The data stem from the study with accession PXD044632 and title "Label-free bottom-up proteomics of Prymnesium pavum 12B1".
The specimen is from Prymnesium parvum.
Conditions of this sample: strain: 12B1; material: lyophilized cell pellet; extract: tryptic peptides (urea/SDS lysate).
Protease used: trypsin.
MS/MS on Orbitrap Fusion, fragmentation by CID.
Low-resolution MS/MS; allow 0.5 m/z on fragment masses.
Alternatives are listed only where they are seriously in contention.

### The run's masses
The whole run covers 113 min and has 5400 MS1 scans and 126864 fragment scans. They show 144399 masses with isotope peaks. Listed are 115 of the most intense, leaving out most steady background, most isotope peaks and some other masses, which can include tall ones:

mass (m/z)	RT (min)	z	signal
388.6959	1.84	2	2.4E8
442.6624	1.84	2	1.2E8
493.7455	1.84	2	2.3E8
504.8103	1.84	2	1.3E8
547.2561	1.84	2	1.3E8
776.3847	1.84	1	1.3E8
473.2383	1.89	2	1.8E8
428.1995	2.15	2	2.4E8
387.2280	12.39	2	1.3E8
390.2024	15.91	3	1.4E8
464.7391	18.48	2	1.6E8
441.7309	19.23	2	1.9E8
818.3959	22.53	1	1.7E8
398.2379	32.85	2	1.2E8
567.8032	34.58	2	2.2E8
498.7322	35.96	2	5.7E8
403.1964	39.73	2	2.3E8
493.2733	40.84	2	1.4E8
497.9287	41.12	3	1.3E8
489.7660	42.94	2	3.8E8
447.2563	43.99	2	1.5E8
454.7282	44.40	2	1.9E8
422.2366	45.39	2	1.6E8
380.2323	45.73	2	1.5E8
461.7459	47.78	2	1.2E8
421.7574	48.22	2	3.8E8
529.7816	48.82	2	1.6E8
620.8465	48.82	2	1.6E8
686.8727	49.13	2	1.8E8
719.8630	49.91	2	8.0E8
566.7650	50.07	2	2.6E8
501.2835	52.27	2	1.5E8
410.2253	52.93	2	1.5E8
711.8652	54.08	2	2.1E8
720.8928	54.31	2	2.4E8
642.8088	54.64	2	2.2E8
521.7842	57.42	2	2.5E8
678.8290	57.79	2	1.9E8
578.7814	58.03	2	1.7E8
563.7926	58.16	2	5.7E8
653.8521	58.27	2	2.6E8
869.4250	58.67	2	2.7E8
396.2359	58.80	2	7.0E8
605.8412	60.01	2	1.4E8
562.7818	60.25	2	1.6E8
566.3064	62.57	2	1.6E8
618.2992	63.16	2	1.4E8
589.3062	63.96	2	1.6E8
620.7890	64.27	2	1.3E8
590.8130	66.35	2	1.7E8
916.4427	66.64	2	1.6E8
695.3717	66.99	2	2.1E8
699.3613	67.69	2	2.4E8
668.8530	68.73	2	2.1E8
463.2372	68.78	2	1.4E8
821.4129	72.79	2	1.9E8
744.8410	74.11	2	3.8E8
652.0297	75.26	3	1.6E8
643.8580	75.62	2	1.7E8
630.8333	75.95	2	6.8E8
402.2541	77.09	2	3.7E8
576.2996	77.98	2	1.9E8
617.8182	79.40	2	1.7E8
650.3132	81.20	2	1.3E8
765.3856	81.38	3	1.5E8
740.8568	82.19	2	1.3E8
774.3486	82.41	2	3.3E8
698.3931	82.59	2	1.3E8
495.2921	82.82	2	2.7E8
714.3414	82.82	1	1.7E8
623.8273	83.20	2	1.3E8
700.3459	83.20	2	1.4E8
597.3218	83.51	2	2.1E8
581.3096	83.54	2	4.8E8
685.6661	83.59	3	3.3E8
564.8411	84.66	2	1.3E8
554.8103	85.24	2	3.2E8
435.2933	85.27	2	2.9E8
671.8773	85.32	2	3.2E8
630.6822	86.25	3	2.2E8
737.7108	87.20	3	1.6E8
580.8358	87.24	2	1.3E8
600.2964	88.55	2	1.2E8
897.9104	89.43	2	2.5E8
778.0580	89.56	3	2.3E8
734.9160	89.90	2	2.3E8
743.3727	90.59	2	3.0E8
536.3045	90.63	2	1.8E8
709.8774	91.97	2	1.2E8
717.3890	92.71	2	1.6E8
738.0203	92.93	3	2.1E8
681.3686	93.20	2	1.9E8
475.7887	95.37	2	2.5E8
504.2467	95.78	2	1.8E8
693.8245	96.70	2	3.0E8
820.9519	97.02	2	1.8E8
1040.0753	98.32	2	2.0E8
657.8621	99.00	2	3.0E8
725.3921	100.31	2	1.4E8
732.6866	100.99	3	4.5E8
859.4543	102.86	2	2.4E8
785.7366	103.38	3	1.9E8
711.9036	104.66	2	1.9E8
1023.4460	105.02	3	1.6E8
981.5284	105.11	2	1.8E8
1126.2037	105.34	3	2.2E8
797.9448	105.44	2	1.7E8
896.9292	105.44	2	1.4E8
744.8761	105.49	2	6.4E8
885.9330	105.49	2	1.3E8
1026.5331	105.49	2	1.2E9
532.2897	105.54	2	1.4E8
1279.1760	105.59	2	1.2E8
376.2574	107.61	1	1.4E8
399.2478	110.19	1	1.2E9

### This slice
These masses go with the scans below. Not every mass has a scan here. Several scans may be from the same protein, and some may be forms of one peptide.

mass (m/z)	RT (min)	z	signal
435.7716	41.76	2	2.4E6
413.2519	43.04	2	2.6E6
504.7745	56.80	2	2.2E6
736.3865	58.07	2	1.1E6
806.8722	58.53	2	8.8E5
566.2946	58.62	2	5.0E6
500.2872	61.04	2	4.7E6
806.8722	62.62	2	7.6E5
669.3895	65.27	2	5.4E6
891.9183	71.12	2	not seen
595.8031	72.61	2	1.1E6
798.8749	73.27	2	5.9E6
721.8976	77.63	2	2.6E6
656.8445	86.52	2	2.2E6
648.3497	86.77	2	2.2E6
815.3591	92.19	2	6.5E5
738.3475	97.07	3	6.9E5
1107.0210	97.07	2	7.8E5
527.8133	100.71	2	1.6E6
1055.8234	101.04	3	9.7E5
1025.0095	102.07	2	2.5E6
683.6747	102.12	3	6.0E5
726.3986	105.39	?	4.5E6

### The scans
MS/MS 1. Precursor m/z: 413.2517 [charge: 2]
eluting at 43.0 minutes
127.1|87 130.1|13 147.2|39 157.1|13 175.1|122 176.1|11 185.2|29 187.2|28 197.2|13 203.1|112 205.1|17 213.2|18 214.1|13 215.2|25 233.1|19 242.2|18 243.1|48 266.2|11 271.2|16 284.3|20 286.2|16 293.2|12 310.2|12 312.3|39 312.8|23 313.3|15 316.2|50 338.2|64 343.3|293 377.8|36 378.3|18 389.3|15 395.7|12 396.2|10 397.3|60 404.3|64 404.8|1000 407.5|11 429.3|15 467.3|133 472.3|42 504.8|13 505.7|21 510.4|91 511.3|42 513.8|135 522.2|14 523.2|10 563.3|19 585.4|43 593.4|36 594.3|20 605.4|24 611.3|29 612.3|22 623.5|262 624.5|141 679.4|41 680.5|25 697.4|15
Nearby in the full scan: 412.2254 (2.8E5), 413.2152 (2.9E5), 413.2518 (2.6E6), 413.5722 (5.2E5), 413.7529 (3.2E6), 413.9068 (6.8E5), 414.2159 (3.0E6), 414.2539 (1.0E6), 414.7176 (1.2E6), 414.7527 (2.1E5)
ID: AMLLLHK 99%
Annotated peaks:
mz,ion
623.5,y5
624.5,y5 M+1
175.1,a2
203.1,b2
510.4,y4
404.3,parent-H2O 2+
397.3,y3
316.2,b3
511.3,y4 M+1
679.4,b6
312.3,y5 2+
147.2,y1
377.8,y6 2+
185.2,b2-H2O
284.3,y2

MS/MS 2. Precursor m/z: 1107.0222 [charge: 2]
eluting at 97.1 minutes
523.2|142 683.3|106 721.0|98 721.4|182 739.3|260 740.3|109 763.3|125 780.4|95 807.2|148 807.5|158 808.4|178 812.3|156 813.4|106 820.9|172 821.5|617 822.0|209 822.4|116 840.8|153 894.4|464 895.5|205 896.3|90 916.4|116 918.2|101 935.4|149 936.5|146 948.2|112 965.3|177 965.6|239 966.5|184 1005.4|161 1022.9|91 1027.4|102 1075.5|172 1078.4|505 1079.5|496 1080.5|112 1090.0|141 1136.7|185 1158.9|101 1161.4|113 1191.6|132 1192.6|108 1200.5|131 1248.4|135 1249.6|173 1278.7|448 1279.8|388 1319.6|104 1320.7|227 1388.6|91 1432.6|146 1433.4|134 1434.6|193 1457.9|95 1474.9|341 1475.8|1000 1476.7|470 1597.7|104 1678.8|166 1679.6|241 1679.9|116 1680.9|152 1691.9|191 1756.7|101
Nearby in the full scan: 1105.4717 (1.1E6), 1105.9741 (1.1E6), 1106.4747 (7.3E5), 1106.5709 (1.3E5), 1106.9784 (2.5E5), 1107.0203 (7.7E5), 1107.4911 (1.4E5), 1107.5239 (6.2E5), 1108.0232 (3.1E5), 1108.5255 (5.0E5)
ID: FLM(+15.99)DSEPVSILASGSC(+57.02)QIDK 90%
Annotated peaks:
mz,ion
1078.4,y10
894.4,y8
1278.7,y12
1279.8,y12 M+1
1474.9,y14
739.3,b6
965.6,y9
895.5,y8 M+1
966.5,y9 M+1
721.4,b6-H2O
808.4,a7
807.5,y7
935.4,b8
523.2,b4
1191.6,y11
740.3,b6 M+1
1192.6,y11 M+1
1319.6,b12
1388.6,b13-H2O

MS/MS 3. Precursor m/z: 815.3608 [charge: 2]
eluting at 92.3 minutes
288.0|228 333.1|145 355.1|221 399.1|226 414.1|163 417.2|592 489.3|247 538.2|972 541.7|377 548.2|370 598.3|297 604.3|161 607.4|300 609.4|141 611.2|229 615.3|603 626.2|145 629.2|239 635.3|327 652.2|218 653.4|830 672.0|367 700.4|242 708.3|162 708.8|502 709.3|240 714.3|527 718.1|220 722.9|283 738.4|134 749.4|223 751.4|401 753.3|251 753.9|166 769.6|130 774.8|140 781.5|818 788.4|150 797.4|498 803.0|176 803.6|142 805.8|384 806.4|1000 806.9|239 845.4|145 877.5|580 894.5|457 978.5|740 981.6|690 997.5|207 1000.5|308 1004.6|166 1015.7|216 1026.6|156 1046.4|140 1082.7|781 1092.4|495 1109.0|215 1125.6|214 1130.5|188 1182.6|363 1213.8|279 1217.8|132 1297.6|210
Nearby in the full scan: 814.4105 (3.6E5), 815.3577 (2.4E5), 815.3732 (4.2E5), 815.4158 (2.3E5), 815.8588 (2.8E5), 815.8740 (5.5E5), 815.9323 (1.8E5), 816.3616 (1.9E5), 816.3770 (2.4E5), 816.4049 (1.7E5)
ID: ANFDGFTYVDSGHLS 99%
Annotated peaks:
mz,ion
806.4,parent-H2O 2+
978.5,y9
615.3,y6
877.5,y8
714.3,y7
1182.6,y11
635.3,b6-NH3
598.3,y6-NH3
722.9,y13 2+
753.3,b7
652.2,b6
1125.6,y10
1297.6,y12
997.5,b9-H2O
1130.5,b10
333.1,b3

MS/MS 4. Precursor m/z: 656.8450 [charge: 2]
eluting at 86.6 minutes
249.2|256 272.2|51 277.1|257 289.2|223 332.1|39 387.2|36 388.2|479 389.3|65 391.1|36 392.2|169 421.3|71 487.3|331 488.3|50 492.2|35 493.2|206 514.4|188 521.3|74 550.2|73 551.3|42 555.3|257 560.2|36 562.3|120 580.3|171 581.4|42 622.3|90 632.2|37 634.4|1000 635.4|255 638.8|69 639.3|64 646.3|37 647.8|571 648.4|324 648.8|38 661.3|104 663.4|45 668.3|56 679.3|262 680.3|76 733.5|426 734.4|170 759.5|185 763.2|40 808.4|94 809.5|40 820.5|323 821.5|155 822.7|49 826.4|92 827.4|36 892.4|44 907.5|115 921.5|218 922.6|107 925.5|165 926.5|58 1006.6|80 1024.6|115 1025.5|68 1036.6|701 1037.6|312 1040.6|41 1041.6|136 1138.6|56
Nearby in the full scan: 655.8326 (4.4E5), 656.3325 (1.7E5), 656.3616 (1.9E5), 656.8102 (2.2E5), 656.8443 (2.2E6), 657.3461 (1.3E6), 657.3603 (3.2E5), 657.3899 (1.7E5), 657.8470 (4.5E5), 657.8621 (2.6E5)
ID: YLDTSVFVVNR 99%
Annotated peaks:
mz,ion
634.4,y5
1036.6,y9
647.8,parent-H2O 2+
388.2,y3
733.5,y6
487.3,y4
820.5,y7
1037.6,y9 M+1
679.3,b6
277.1,b2
249.2,a2
635.4,y5 M+1
289.2,y2
921.5,y8
493.2,b4
580.3,b5
734.4,y6 M+1
392.2,b3
925.5,b8
821.5,y7 M+1
562.3,b5-H2O
1024.6,b9
907.5,b8-H2O
922.6,y8 M+1
661.3,b6-H2O
808.4,b7-H2O
826.4,b7
1006.6,b9-H2O
680.3,b6 M+1
1025.5,b9 M+1
389.3,y3 M+1
926.5,b8 M+1
1138.6,b10
272.2,y2-NH3
488.3,y4 M+1
581.4,b5 M+1
809.5,b7-H2O M+1
827.4,b7 M+1

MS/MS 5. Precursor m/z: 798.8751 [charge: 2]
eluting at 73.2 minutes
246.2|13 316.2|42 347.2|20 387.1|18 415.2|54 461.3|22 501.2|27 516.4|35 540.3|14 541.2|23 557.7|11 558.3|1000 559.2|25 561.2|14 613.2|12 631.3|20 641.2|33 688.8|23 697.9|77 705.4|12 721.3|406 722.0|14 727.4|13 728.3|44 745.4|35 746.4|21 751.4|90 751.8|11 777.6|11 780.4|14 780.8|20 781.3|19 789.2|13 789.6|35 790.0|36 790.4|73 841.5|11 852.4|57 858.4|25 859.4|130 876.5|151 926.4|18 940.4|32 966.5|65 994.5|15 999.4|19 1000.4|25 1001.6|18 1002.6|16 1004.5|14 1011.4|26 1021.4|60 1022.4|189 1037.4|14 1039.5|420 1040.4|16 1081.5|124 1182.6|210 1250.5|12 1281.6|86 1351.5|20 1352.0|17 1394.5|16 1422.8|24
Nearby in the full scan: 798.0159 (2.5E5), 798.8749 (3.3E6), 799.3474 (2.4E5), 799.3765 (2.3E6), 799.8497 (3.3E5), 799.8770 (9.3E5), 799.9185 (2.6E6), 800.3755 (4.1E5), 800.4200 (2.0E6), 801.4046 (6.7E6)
ID: AMIVTDNMYPNTAR 99%
Annotated peaks:
mz,ion
558.3,y5
1039.5,b9
721.3,y6
1182.6,y10
1022.4,b9-NH3
876.5,b8
859.4,b8-NH3
1081.5,y9
1281.6,y11
697.9,y12 2+
966.5,y8
1021.4,b9-H2O
852.4,y7
415.2,b4
728.3,b7-NH3
316.2,b3
790.0,parent-H2O 2+
516.4,b5
745.4,b7
641.2,y11 2+
1011.4,a9
858.4,b8-H2O
559.2,y5 M+1
1422.8,b13
461.3,y4
746.4,b7 M+1
347.2,y3
631.3,b6
1040.4,b9 M+1
246.2,y2

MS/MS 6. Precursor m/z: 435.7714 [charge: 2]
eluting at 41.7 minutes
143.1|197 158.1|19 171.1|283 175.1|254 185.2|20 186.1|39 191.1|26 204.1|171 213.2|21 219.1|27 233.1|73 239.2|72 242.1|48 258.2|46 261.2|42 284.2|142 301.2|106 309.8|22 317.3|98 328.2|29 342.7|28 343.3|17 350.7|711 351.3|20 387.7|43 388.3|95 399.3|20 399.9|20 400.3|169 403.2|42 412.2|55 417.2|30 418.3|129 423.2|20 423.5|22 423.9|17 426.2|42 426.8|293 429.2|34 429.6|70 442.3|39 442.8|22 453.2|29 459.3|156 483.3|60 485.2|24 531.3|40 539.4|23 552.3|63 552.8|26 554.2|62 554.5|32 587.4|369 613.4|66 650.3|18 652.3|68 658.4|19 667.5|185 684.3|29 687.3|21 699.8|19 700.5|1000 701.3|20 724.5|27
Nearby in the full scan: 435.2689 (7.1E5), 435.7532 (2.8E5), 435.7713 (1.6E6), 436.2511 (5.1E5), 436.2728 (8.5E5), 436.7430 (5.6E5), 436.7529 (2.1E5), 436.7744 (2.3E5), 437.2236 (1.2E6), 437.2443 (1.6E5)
ID: AVIQAAIGK 99%
Annotated peaks:
mz,ion
700.5,y7
350.7,y7 2+
587.4,y6
426.8,parent-H2O 2+
171.1,b2
143.1,a2
667.5,b7
204.1,y2
400.3,y8 2+
459.3,y5
284.2,b3
317.3,y3
388.3,y4
483.3,b5
412.2,b4
442.3,y5-NH3
186.1,y2-H2O
724.5,b8
701.3,y7 M+1

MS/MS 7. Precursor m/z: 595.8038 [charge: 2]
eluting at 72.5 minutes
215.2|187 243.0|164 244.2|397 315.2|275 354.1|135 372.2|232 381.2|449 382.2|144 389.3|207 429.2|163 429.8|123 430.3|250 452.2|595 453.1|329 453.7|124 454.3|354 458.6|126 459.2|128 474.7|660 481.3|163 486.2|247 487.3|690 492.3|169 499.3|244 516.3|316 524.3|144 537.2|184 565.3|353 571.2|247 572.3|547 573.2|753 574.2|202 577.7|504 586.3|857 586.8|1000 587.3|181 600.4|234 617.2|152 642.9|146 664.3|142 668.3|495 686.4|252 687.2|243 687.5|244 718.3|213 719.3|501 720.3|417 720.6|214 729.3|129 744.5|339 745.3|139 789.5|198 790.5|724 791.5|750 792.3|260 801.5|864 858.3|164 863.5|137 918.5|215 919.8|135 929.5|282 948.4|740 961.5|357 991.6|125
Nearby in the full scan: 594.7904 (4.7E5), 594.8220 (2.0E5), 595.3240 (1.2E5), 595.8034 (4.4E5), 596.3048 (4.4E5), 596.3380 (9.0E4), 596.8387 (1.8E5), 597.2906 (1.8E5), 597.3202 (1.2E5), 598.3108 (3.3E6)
ID: ELFGGSIGDAPK 99%
Annotated peaks:
mz,ion
586.8,parent-H2O 2+
801.5,y9
948.4,y10
487.3,y5
474.7,y10 2+
244.2,y2
744.5,y8
929.5,b10-H2O
315.2,y3
686.4,b7-H2O
430.3,y4
486.2,b5-H2O
600.4,y6
372.2,b3-H2O
215.2,a2
429.2,b4-H2O
745.3,y8 M+1

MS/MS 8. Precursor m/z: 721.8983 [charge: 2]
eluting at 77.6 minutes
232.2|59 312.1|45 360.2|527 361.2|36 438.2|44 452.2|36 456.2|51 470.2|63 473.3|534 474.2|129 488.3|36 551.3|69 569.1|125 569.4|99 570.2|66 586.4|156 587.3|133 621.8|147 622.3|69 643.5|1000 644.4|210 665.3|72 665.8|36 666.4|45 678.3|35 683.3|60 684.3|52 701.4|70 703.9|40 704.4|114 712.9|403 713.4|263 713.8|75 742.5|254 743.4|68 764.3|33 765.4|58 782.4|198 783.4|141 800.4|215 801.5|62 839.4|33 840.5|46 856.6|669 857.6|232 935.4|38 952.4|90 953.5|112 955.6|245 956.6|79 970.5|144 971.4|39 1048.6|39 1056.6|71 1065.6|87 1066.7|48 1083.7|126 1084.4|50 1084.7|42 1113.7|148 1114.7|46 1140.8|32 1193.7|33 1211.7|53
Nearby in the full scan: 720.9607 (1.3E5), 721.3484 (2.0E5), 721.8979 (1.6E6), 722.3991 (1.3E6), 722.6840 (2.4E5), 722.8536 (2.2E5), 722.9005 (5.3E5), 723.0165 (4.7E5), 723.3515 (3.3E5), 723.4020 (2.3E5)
ID: LSEGTVNVGIIGAGR 99%
Annotated peaks:
mz,ion
643.5,y7
856.6,y9
473.3,y5
360.2,y4
712.9,parent-H2O 2+
742.5,y8
955.6,y10
800.4,b8
644.4,y7 M+1
782.4,b8-H2O
586.4,y6
1113.7,y12
621.8,y13 2+
970.5,b10
587.3,b6
474.2,y5 M+1
1083.7,b11
953.5,b10-NH3
569.4,y6-NH3 or b6-H2O
952.4,b10-H2O
1065.6,b11-H2O
956.6,y10 M+1
1056.6,y11
701.4,b7
743.4,y8 M+1
470.2,b5-H2O
801.5,b8 M+1
683.3,b7-H2O
232.2,y2
1211.7,b13
456.2,y5-NH3
1114.7,y12 M+1
840.5,b9-NH3
971.4,b10 M+1
361.2,y4 M+1
488.3,b5
1193.7,b13-H2O
1140.8,b12

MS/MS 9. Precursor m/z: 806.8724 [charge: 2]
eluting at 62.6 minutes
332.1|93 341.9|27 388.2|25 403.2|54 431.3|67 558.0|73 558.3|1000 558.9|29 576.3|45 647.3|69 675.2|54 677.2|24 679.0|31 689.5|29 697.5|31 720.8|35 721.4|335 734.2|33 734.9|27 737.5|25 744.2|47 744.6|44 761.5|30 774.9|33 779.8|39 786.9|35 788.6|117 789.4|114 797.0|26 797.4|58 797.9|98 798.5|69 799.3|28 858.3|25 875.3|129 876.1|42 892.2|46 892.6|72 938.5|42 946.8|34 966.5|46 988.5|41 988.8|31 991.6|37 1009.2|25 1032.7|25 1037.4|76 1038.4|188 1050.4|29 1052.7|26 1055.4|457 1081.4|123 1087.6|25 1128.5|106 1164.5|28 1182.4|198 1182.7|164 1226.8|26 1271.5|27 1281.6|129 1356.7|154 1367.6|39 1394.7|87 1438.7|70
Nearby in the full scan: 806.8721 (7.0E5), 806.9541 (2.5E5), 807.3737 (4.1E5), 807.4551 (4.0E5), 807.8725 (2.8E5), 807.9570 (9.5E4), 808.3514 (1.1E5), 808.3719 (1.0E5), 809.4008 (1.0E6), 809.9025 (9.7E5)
Compared with scan 5, the neutral mass is about 15.99 Da heavier. Shared peaks include scan 5's y5, y6, y8, y9, y10 and y11. Moved by the same mass: that scan's b3 to 332.1, b4 to 431.3, b6 to 647.3, b7 to 761.5, b9 to 1055.4.
ID: AM(+15.99)IVTDNMYPNTAR 99%
Annotated peaks:
mz,ion
558.3,y5
1055.4,b9
721.4,y6
1182.4,y10
1038.4,b9-NH3
1281.6,y11
875.3,b8-NH3
1081.4,y9
797.9,parent-H2O 2+
332.1,b3
1394.7,y12
1438.7,b13
647.3,b6
431.3,b4
403.2,a4
966.5,y8
1367.6,b12
761.5,b7
1164.5,y10-H2O

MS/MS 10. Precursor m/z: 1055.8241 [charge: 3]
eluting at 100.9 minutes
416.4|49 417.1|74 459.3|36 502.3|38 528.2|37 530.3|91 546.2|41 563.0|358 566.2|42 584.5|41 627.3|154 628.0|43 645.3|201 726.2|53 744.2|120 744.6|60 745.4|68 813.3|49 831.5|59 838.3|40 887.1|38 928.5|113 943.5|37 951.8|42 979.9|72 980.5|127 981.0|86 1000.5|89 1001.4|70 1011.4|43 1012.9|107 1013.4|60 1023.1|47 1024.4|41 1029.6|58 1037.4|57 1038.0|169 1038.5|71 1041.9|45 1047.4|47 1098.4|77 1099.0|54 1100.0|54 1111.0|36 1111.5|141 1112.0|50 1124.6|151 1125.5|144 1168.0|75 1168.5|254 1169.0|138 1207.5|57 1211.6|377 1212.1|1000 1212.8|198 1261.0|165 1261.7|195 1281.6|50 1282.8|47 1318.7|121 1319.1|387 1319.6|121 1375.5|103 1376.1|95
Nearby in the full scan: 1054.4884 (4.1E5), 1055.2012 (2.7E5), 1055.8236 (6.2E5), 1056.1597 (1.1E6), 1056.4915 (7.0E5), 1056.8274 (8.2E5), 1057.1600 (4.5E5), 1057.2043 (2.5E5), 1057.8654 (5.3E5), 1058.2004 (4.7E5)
ID: VSDDLDVSNFDGEFTSEAIPVGPDKDAPTK 90%
Annotated peaks:
mz,ion
1319.1,y25 2+
1211.6,y23 2+
563.0,y11 2+
1168.5,y22 2+
645.3,b6
1261.0,y24 2+
627.3,b6-H2O
1124.6,y11
928.5,y9
1012.9,b19-H2O 2+ or b19-NH3 2+
1376.1,b26 2+
530.3,b5
417.1,b4
831.5,b8
1207.5,b11
1037.4,y20 2+
887.1,y17 2+
502.3,a5

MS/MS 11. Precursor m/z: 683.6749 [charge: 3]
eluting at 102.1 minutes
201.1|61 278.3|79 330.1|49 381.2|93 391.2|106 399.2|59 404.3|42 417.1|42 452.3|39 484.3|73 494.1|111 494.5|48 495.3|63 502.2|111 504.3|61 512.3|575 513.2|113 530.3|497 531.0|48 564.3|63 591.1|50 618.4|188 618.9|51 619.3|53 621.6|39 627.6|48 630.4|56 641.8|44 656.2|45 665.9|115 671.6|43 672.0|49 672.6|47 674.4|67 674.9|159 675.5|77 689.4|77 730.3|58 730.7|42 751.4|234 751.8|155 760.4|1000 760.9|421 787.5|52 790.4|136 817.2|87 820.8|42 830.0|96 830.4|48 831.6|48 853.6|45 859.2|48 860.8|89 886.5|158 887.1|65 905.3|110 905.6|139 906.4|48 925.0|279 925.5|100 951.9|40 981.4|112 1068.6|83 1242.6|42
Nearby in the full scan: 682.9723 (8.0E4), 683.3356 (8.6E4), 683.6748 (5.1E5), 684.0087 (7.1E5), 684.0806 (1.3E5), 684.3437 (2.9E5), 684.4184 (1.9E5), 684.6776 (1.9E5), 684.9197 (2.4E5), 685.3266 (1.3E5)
ID: SIESLPGPEAYDTANIIMK 99%
Annotated peaks:
mz,ion
760.4,y14 2+
512.3,b5-H2O
530.3,b5
925.0,y17 2+
751.4,y14-H2O 2+
618.4,y5
886.5,b17 2+
905.6,y8
790.4,y7
513.2,b5-H2O M+1
981.4,b10 or y18 2+
502.2,a5
391.2,y3
830.0,b16 2+
860.8,y16 2+
817.2,y15 2+
1068.6,y9
278.3,y2
689.4,y6
201.1,b2
504.3,y4
399.2,b4-H2O
630.4,b12 2+
330.1,b3
906.4,y8 M+1
820.8,b16-H2O 2+
417.1,b4
951.9,b18 2+

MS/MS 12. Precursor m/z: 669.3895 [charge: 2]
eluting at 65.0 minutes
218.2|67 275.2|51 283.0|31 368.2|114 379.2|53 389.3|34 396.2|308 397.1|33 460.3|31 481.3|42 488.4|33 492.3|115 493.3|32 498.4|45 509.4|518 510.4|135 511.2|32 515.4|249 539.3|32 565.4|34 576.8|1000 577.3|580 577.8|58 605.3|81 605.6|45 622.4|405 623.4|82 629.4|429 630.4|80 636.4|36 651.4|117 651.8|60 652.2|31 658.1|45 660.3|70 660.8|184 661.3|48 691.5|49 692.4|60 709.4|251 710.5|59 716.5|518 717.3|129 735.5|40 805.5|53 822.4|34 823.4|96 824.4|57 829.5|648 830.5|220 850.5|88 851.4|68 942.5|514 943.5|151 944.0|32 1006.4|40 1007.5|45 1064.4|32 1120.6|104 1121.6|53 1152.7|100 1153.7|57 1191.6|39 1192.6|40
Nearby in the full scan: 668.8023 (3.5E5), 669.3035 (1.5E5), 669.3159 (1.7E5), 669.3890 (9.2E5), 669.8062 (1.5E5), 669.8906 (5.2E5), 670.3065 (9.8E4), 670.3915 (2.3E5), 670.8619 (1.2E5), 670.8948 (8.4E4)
ID: ANPIIISNPTVAK 99%
Annotated peaks:
mz,ion
576.8,y11 2+
829.5,y8
716.5,y7
509.4,b5
942.5,y9
629.4,y6
622.4,b6
396.2,b4
709.4,b7
515.4,y5
830.5,y8 M+1
943.5,y9 M+1
510.4,b5 M+1
717.3,y7 M+1
492.3,b5-NH3
368.2,a4
1120.6,b11
1152.7,y11
823.4,b8
623.4,b6 M+1
605.3,b6-NH3
630.4,y6 M+1
218.2,y2
692.4,b7-NH3
710.5,b7 M+1
824.4,b8 M+1
1153.7,y11 M+1
805.5,b8-H2O
379.2,b4-NH3
1121.6,b11 M+1
691.5,b7-H2O
498.4,y5-NH3
481.3,a5
1191.6,b12
397.1,b4 M+1
493.3,b5-NH3 M+1
283.0,b3

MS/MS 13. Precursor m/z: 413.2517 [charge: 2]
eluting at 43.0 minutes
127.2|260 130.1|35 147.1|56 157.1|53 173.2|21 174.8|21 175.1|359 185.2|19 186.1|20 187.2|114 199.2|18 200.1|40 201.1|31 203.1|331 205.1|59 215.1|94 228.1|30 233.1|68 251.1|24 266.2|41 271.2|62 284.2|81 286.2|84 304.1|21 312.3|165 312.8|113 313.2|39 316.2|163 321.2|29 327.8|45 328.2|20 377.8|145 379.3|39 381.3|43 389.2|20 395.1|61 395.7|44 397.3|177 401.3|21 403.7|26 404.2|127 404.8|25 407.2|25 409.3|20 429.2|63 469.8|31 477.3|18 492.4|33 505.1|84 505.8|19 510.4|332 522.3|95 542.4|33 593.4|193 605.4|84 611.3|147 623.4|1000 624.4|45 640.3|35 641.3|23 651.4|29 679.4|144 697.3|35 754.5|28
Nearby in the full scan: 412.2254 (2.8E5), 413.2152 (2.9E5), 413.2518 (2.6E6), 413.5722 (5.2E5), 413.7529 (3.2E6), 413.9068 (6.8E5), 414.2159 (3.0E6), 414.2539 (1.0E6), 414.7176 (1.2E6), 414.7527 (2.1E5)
Same precursor as scan 1 and at about the same time. Recurring here: that scan's b6, y1, y2, y3, y4, y5, y5 2+ and y6 2+.
ID: AMLLLHK 99%
Annotated peaks:
mz,ion
623.4,y5
175.1,a2
510.4,y4
203.1,b2
397.3,y3
312.3,y5 2+
316.2,b3
377.8,y6 2+
679.4,b6
404.2,parent-H2O 2+
605.4,y5-H2O
284.2,y2
429.2,b4
147.1,y1
624.4,y5 M+1
266.2,y2-H2O
379.3,y3-H2O
130.1,y1-NH3
492.4,y4-H2O
542.4,b5
651.4,a6
754.5,y6
401.3,a4

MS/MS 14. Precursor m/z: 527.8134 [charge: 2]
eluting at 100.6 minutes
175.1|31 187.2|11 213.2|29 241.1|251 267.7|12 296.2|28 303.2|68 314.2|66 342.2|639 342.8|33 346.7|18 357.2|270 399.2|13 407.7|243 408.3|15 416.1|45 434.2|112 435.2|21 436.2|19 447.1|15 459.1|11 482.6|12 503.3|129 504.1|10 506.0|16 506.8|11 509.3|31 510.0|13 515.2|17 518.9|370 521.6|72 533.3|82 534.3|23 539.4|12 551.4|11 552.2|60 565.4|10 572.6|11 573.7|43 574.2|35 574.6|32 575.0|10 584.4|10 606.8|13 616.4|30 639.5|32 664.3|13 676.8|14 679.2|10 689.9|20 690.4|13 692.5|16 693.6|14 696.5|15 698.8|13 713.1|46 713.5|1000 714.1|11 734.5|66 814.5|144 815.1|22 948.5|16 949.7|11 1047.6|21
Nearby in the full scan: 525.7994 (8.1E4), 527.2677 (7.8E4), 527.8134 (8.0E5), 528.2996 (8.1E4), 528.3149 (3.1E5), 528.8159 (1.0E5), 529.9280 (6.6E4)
ID: no reliable match

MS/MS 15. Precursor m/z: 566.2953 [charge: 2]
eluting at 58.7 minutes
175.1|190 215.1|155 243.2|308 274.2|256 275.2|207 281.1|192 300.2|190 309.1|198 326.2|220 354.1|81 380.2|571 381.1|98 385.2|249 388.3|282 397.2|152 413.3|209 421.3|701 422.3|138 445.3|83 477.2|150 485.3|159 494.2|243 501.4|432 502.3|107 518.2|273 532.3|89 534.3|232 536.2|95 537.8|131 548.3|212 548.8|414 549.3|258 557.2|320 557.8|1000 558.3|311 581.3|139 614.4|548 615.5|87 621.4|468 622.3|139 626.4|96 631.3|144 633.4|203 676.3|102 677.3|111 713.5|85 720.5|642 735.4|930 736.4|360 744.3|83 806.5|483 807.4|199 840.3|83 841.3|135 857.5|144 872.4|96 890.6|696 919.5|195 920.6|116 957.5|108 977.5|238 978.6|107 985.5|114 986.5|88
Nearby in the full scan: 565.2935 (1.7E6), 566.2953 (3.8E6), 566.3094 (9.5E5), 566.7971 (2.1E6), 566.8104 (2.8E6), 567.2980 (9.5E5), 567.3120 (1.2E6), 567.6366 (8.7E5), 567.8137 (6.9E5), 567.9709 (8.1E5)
ID: GPGNANSLFVR 99%
Annotated peaks:
mz,ion
557.8,parent-H2O 2+
735.4,y6
421.3,y3
380.2,b5-NH3
806.5,y7
621.4,y5
736.4,y6 M+1
274.2,y2
494.2,b6-NH3
977.5,y9
534.3,y4
326.2,b4
807.4,y7 M+1
309.1,b4-NH3
175.1,y1
397.2,b5
581.3,b7-NH3
622.3,y5 M+1
422.3,y3 M+1
537.8,y10 2+
920.6,y8
957.5,b10
978.6,y9 M+1
381.1,b5-NH3 M+1

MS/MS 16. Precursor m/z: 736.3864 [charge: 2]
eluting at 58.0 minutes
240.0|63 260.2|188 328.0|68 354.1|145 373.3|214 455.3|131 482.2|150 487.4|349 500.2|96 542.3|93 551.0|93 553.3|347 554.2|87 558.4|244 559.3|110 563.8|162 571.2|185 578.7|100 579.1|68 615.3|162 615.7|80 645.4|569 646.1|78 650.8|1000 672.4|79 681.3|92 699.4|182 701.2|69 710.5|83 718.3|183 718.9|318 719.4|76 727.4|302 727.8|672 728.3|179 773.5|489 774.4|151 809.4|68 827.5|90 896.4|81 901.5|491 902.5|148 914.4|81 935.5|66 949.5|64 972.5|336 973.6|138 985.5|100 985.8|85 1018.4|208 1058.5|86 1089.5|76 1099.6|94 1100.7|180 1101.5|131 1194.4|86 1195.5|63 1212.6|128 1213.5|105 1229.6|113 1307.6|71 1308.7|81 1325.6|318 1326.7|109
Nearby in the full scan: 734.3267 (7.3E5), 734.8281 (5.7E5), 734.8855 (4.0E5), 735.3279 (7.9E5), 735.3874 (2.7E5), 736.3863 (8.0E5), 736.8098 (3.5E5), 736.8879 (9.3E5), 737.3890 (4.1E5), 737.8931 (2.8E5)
ID: EIEQAQQSANLLK 99%
Annotated peaks:
mz,ion
645.4,y6
901.5,y8
773.5,y7
487.4,y4
553.3,b5-H2O
972.5,y9
1325.6,b12
727.4,parent-H2O 2+
558.4,y5
373.3,y3
260.2,y2
571.2,b5
699.4,b6
1100.7,y10
615.3,y11 2+
774.4,y7 M+1
482.2,b4-H2O
902.5,y8 M+1
354.1,b3-H2O
973.6,y9 M+1
1101.5,y10 M+1
1212.6,b11 or y11-NH3
1229.6,y11
559.3,y5 M+1
1326.7,b12 M+1
985.5,b9
500.2,b4
1099.6,b10
551.0,y10 2+
681.3,b6-H2O
827.5,b7
914.4,b8
896.4,b8-H2O
1308.7,b12-NH3
1307.6,b12-H2O
809.4,b7-H2O

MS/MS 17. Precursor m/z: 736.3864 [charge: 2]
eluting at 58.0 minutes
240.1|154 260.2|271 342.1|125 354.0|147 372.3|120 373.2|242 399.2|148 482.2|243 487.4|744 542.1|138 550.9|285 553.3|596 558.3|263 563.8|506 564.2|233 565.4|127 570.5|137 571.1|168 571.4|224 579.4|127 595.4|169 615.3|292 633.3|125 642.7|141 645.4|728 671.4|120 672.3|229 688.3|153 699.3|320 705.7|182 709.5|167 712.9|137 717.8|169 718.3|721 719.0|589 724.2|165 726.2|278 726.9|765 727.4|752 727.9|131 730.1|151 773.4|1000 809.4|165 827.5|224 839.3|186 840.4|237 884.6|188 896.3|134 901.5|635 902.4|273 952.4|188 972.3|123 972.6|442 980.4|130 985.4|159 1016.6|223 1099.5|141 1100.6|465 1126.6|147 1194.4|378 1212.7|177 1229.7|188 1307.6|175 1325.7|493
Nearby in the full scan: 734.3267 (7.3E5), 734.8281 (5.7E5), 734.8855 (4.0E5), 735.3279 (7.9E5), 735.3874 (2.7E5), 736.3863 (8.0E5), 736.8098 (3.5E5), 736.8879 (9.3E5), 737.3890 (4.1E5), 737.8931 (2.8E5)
The same precursor as scan 16 and at about the same time. The peaks in common include scan 16's y6, y7, y8, y9, y10, y10 2+, y11 and y11 2+.
ID: EIEQAQQSANLLK 99%
Annotated peaks:
mz,ion
773.4,y7
726.9,parent-H2O 2+
487.4,y4
645.4,y6
901.5,y8
553.3,b5-H2O
1325.7,b12
1100.6,y10
972.6,y9
699.3,b6
615.3,y11 2+
550.9,y10 2+
902.4,y8 M+1
260.2,y2
558.3,y5
482.2,b4-H2O
373.2,y3
827.5,b7
1229.7,y11
1212.7,b11
1307.6,b12-H2O
809.4,b7-H2O
985.4,b9
1099.5,b10
896.3,b8-H2O
372.3,b3

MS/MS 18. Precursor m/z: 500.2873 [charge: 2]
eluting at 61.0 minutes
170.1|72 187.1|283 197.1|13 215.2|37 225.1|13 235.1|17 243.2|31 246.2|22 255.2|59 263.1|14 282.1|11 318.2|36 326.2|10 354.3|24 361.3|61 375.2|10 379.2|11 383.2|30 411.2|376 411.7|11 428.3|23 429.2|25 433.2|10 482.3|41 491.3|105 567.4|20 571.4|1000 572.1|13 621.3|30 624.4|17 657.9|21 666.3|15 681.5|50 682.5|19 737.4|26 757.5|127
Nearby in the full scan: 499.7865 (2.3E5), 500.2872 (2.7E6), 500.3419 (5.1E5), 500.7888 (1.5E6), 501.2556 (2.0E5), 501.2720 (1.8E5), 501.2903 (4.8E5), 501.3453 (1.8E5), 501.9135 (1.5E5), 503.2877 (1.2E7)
ID: EIGEPITIK 65%
Annotated peaks:
mz,ion
571.4,y5
411.2,b4-H2O
757.5,y7
491.3,parent-H2O 2+
361.3,y3
215.2,a2
621.3,b6-H2O
429.2,b4

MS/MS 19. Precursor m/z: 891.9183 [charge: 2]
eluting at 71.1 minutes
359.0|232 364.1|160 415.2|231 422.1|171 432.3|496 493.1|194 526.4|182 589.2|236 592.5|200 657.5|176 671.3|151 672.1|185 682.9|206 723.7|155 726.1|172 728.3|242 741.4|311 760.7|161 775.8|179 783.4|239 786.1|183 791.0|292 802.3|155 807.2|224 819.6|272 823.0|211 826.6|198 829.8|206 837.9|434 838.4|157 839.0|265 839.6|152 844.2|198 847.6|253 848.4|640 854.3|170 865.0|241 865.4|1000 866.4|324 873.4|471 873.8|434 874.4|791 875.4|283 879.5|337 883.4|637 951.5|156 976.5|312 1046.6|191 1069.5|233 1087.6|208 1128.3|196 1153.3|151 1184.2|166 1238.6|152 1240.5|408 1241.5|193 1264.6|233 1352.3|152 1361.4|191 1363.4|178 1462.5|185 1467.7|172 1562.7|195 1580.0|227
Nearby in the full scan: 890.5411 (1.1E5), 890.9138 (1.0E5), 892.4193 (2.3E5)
ID: VAYEESQDTSGALDLGK 35%
Annotated peaks:
mz,ion
432.3,y4
976.5,y10
415.2,y4-NH3
807.2,b7
1087.6,y11-NH3
592.5,b5
1562.7,b15-NH3
1238.6,b12

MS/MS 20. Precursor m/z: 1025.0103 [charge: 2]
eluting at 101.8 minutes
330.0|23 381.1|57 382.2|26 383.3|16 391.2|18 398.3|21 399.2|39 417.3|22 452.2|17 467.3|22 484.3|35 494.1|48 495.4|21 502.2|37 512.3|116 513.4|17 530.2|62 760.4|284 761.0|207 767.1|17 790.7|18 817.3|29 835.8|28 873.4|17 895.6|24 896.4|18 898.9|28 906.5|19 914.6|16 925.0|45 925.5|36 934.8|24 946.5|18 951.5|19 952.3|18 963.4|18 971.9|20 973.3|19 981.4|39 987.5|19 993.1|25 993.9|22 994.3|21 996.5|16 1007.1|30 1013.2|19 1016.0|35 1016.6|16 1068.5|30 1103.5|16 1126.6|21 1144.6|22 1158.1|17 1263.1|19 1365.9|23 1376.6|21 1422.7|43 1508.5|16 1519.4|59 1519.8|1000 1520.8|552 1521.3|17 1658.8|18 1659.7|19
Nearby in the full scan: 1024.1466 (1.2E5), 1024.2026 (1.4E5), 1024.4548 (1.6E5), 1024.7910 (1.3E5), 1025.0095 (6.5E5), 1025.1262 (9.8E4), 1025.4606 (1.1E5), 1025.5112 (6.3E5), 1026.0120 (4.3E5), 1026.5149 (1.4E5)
Same neutral mass as scan 11, at another charge and at about the same time. The peaks in common include that scan's b3, b4, b5, y3, y9, y14 2+ and y17 2+.
ID: SIESLPGPEAYDTANIIMK 99%
Annotated peaks:
mz,ion
1519.8,y14
1520.8,y14 M+1
760.4,y14 2+
512.3,b5-H2O
530.2,b5
925.0,y17 2+
1422.7,y13
399.2,b4-H2O
981.4,b10
502.2,a5
1016.0,parent-H2O 2+
1068.5,y9
330.0,b3
1144.6,b11
417.3,b4
1126.6,b11-H2O
391.2,y3
513.4,b5-H2O M+1

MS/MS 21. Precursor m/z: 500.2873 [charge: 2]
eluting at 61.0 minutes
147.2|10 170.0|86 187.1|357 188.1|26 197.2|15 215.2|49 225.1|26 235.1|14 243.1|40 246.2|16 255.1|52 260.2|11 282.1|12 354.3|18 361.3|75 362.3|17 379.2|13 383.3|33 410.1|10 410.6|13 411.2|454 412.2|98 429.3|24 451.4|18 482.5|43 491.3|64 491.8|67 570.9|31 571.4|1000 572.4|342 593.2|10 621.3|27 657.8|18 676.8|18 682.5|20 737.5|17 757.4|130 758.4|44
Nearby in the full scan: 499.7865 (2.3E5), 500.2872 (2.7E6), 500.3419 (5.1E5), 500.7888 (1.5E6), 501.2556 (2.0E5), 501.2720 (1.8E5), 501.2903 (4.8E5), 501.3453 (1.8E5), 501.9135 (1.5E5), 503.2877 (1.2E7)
ID: EIGEPITIK 90%
Annotated peaks:
mz,ion
571.4,y5
411.2,b4-H2O
572.4,y5 M+1
757.4,y7
412.2,b4-H2O M+1
361.3,y3
491.3,parent-H2O 2+
215.2,a2
758.4,y7 M+1
243.1,b2
621.3,b6-H2O
225.1,b2-H2O
429.3,b4
362.3,y3 M+1
260.2,y2

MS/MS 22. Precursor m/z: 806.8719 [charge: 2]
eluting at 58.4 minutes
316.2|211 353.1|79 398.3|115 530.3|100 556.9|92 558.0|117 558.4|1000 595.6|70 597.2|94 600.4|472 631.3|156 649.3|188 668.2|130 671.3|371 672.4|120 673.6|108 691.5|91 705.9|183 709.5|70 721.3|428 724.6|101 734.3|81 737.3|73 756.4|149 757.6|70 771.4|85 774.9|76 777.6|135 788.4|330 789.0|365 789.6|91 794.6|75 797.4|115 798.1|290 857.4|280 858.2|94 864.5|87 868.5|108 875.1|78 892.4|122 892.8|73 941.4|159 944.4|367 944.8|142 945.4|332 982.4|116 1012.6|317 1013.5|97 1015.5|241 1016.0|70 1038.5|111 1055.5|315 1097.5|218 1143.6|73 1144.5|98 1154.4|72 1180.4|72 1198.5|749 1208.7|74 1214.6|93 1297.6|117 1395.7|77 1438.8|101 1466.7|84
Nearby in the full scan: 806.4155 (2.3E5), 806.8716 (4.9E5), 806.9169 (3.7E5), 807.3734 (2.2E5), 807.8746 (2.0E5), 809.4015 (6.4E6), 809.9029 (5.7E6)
The same precursor as scan 9, but 4 min earlier. A modification may sit on another residue here, which would move the fragments between the two sites. The peaks in common include that scan's b9, b13, y5 and y6.
ID: AMIVTDNM(+15.99)YPNTAR 99%
Annotated peaks:
mz,ion
558.4,y5
1198.5,y10
721.3,y6
1055.5,b9
798.1,parent-H2O 2+
1097.5,y9
316.2,b3
649.3,y11 2+
705.9,y12 2+
631.3,b6
892.4,b8
1297.6,y11
982.4,y8
398.3,b4-NH3
1038.5,b9-NH3
868.5,y7
1438.8,b13
771.4,y13 2+
1180.4,y10-H2O

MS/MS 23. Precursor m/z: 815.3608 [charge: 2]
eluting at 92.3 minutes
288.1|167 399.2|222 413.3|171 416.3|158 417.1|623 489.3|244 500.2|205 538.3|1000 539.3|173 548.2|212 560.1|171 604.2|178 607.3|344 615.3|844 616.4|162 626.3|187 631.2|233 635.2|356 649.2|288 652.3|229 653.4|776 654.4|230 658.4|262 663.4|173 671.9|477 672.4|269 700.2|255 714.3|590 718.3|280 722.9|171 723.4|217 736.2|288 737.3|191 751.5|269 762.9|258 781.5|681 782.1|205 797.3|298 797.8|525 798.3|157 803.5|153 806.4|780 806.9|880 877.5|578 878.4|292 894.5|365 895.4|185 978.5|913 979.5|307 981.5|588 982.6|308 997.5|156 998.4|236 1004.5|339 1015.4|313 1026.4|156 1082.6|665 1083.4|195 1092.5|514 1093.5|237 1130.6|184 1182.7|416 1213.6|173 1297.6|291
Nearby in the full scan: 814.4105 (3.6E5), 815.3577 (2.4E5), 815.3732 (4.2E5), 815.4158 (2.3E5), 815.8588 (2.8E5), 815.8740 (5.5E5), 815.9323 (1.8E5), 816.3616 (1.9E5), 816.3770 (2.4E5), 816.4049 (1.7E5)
Same precursor as scan 3 and at about the same time. Shared peaks include that scan's b10, y6, y7, y8, y9, y11, y12 and y13 2+.
ID: ANFDGFTYVDSGHLS 99%
Annotated peaks:
mz,ion
978.5,y9
615.3,y6
806.4,parent-H2O 2+
714.3,y7
877.5,y8
1182.7,y11
635.2,b6-NH3
1015.4,b9
979.5,y9 M+1
878.4,y8 M+1
1297.6,y12
649.2,y12 2+
736.2,b7-NH3
998.4,b9-NH3
652.3,b6
500.2,y5
1130.6,b10
722.9,y13 2+
413.3,y4
616.4,y6 M+1
997.5,b9-H2O

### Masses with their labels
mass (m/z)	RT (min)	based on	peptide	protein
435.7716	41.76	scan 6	AVIQAAIGK	Mitochondrial import inner membrane translocase subunit (A0AB34K468)
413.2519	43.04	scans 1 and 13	AMLLLHK	Translocon-associated protein subunit beta (A0AB34JX24)
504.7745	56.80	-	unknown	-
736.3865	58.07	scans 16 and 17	EIEQAQQSANLLK	5'-nucleotidase (A0AB34IDD7)
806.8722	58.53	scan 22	AMIVTDNM(+15.99)YPNTAR	Inositol 2-dehydrogenase (A0AB34IW94)
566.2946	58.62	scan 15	GPGNANSLFVR	Translocon-associated protein subunit beta (A0AB34JX24)
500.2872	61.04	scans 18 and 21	EIGEPITIK	Inositol 2-dehydrogenase (A0AB34IW94)
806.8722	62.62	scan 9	AM(+15.99)IVTDNMYPNTAR	Inositol 2-dehydrogenase (A0AB34IW94)
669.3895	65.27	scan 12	ANPIIISNPTVAK	Inositol 2-dehydrogenase (A0AB34IW94)
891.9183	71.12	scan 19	VAYEESQDTSGALDLGK (only a guess)	Inositol 2-dehydrogenase (A0AB34IW94), if the peptide is right
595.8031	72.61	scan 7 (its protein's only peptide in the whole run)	ELFGGSIGDAPK	Glycerophosphocholine acyltransferase 1 (A0AB34ISN8) (rests on one peptide)
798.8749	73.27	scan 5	AMIVTDNMYPNTAR	Inositol 2-dehydrogenase (A0AB34IW94)
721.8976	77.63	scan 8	LSEGTVNVGIIGAGR	Inositol 2-dehydrogenase (A0AB34IW94)
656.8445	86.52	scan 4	YLDTSVFVVNR	Mitochondrial import inner membrane translocase subunit (A0AB34K468)
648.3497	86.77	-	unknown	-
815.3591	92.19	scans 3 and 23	ANFDGFTYVDSGHLS	non-specific serine/threonine protein kinase (A0AB34IN07)
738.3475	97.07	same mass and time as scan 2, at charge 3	FLM(+15.99)DSEPVSILASGSC(+57.02)QIDK	Inositol 2-dehydrogenase (A0AB34IW94)
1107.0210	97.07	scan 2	FLM(+15.99)DSEPVSILASGSC(+57.02)QIDK	Inositol 2-dehydrogenase (A0AB34IW94)
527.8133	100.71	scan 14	unknown	-
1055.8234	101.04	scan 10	VSDDLDVSNFDGEFTSEAIPVGPDKDAPTK	non-specific serine/threonine protein kinase (A0AB34IN07)
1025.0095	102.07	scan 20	SIESLPGPEAYDTANIIMK	Inositol 2-dehydrogenase (A0AB34IW94)
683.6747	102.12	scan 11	SIESLPGPEAYDTANIIMK	Inositol 2-dehydrogenase (A0AB34IW94)
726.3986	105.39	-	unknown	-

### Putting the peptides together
- Scans 1, 13 and 15: 2 peptides of Translocon-associated protein subunit beta (AB1Y20_020330, A0AB34JX24). These scans cover residues 33-39 and 63-73 of its 213 residues.
- Scans 2, 5, 8, 9, 11, 12, 20, 21 and 22: 6 peptides of Inositol 2-dehydrogenase (AB1Y20_004409, A0AB34IW94). These scans cover residues 35-49, 64-76, 208-216, 250-288 and 318-331 of its 451 residues. Scans 18 and 19 may belong here too.
- Scans 3, 10 and 23: 2 peptides of non-specific serine/threonine protein kinase (AB1Y20_013329, A0AB34IN07). These scans cover residues 482-526 of its 526 residues.
- Scans 4 and 6: 2 peptides of Mitochondrial import inner membrane translocase subunit (AB1Y20_009533, A0AB34K468). These scans cover residues 24-32 and 64-74 of its 82 residues.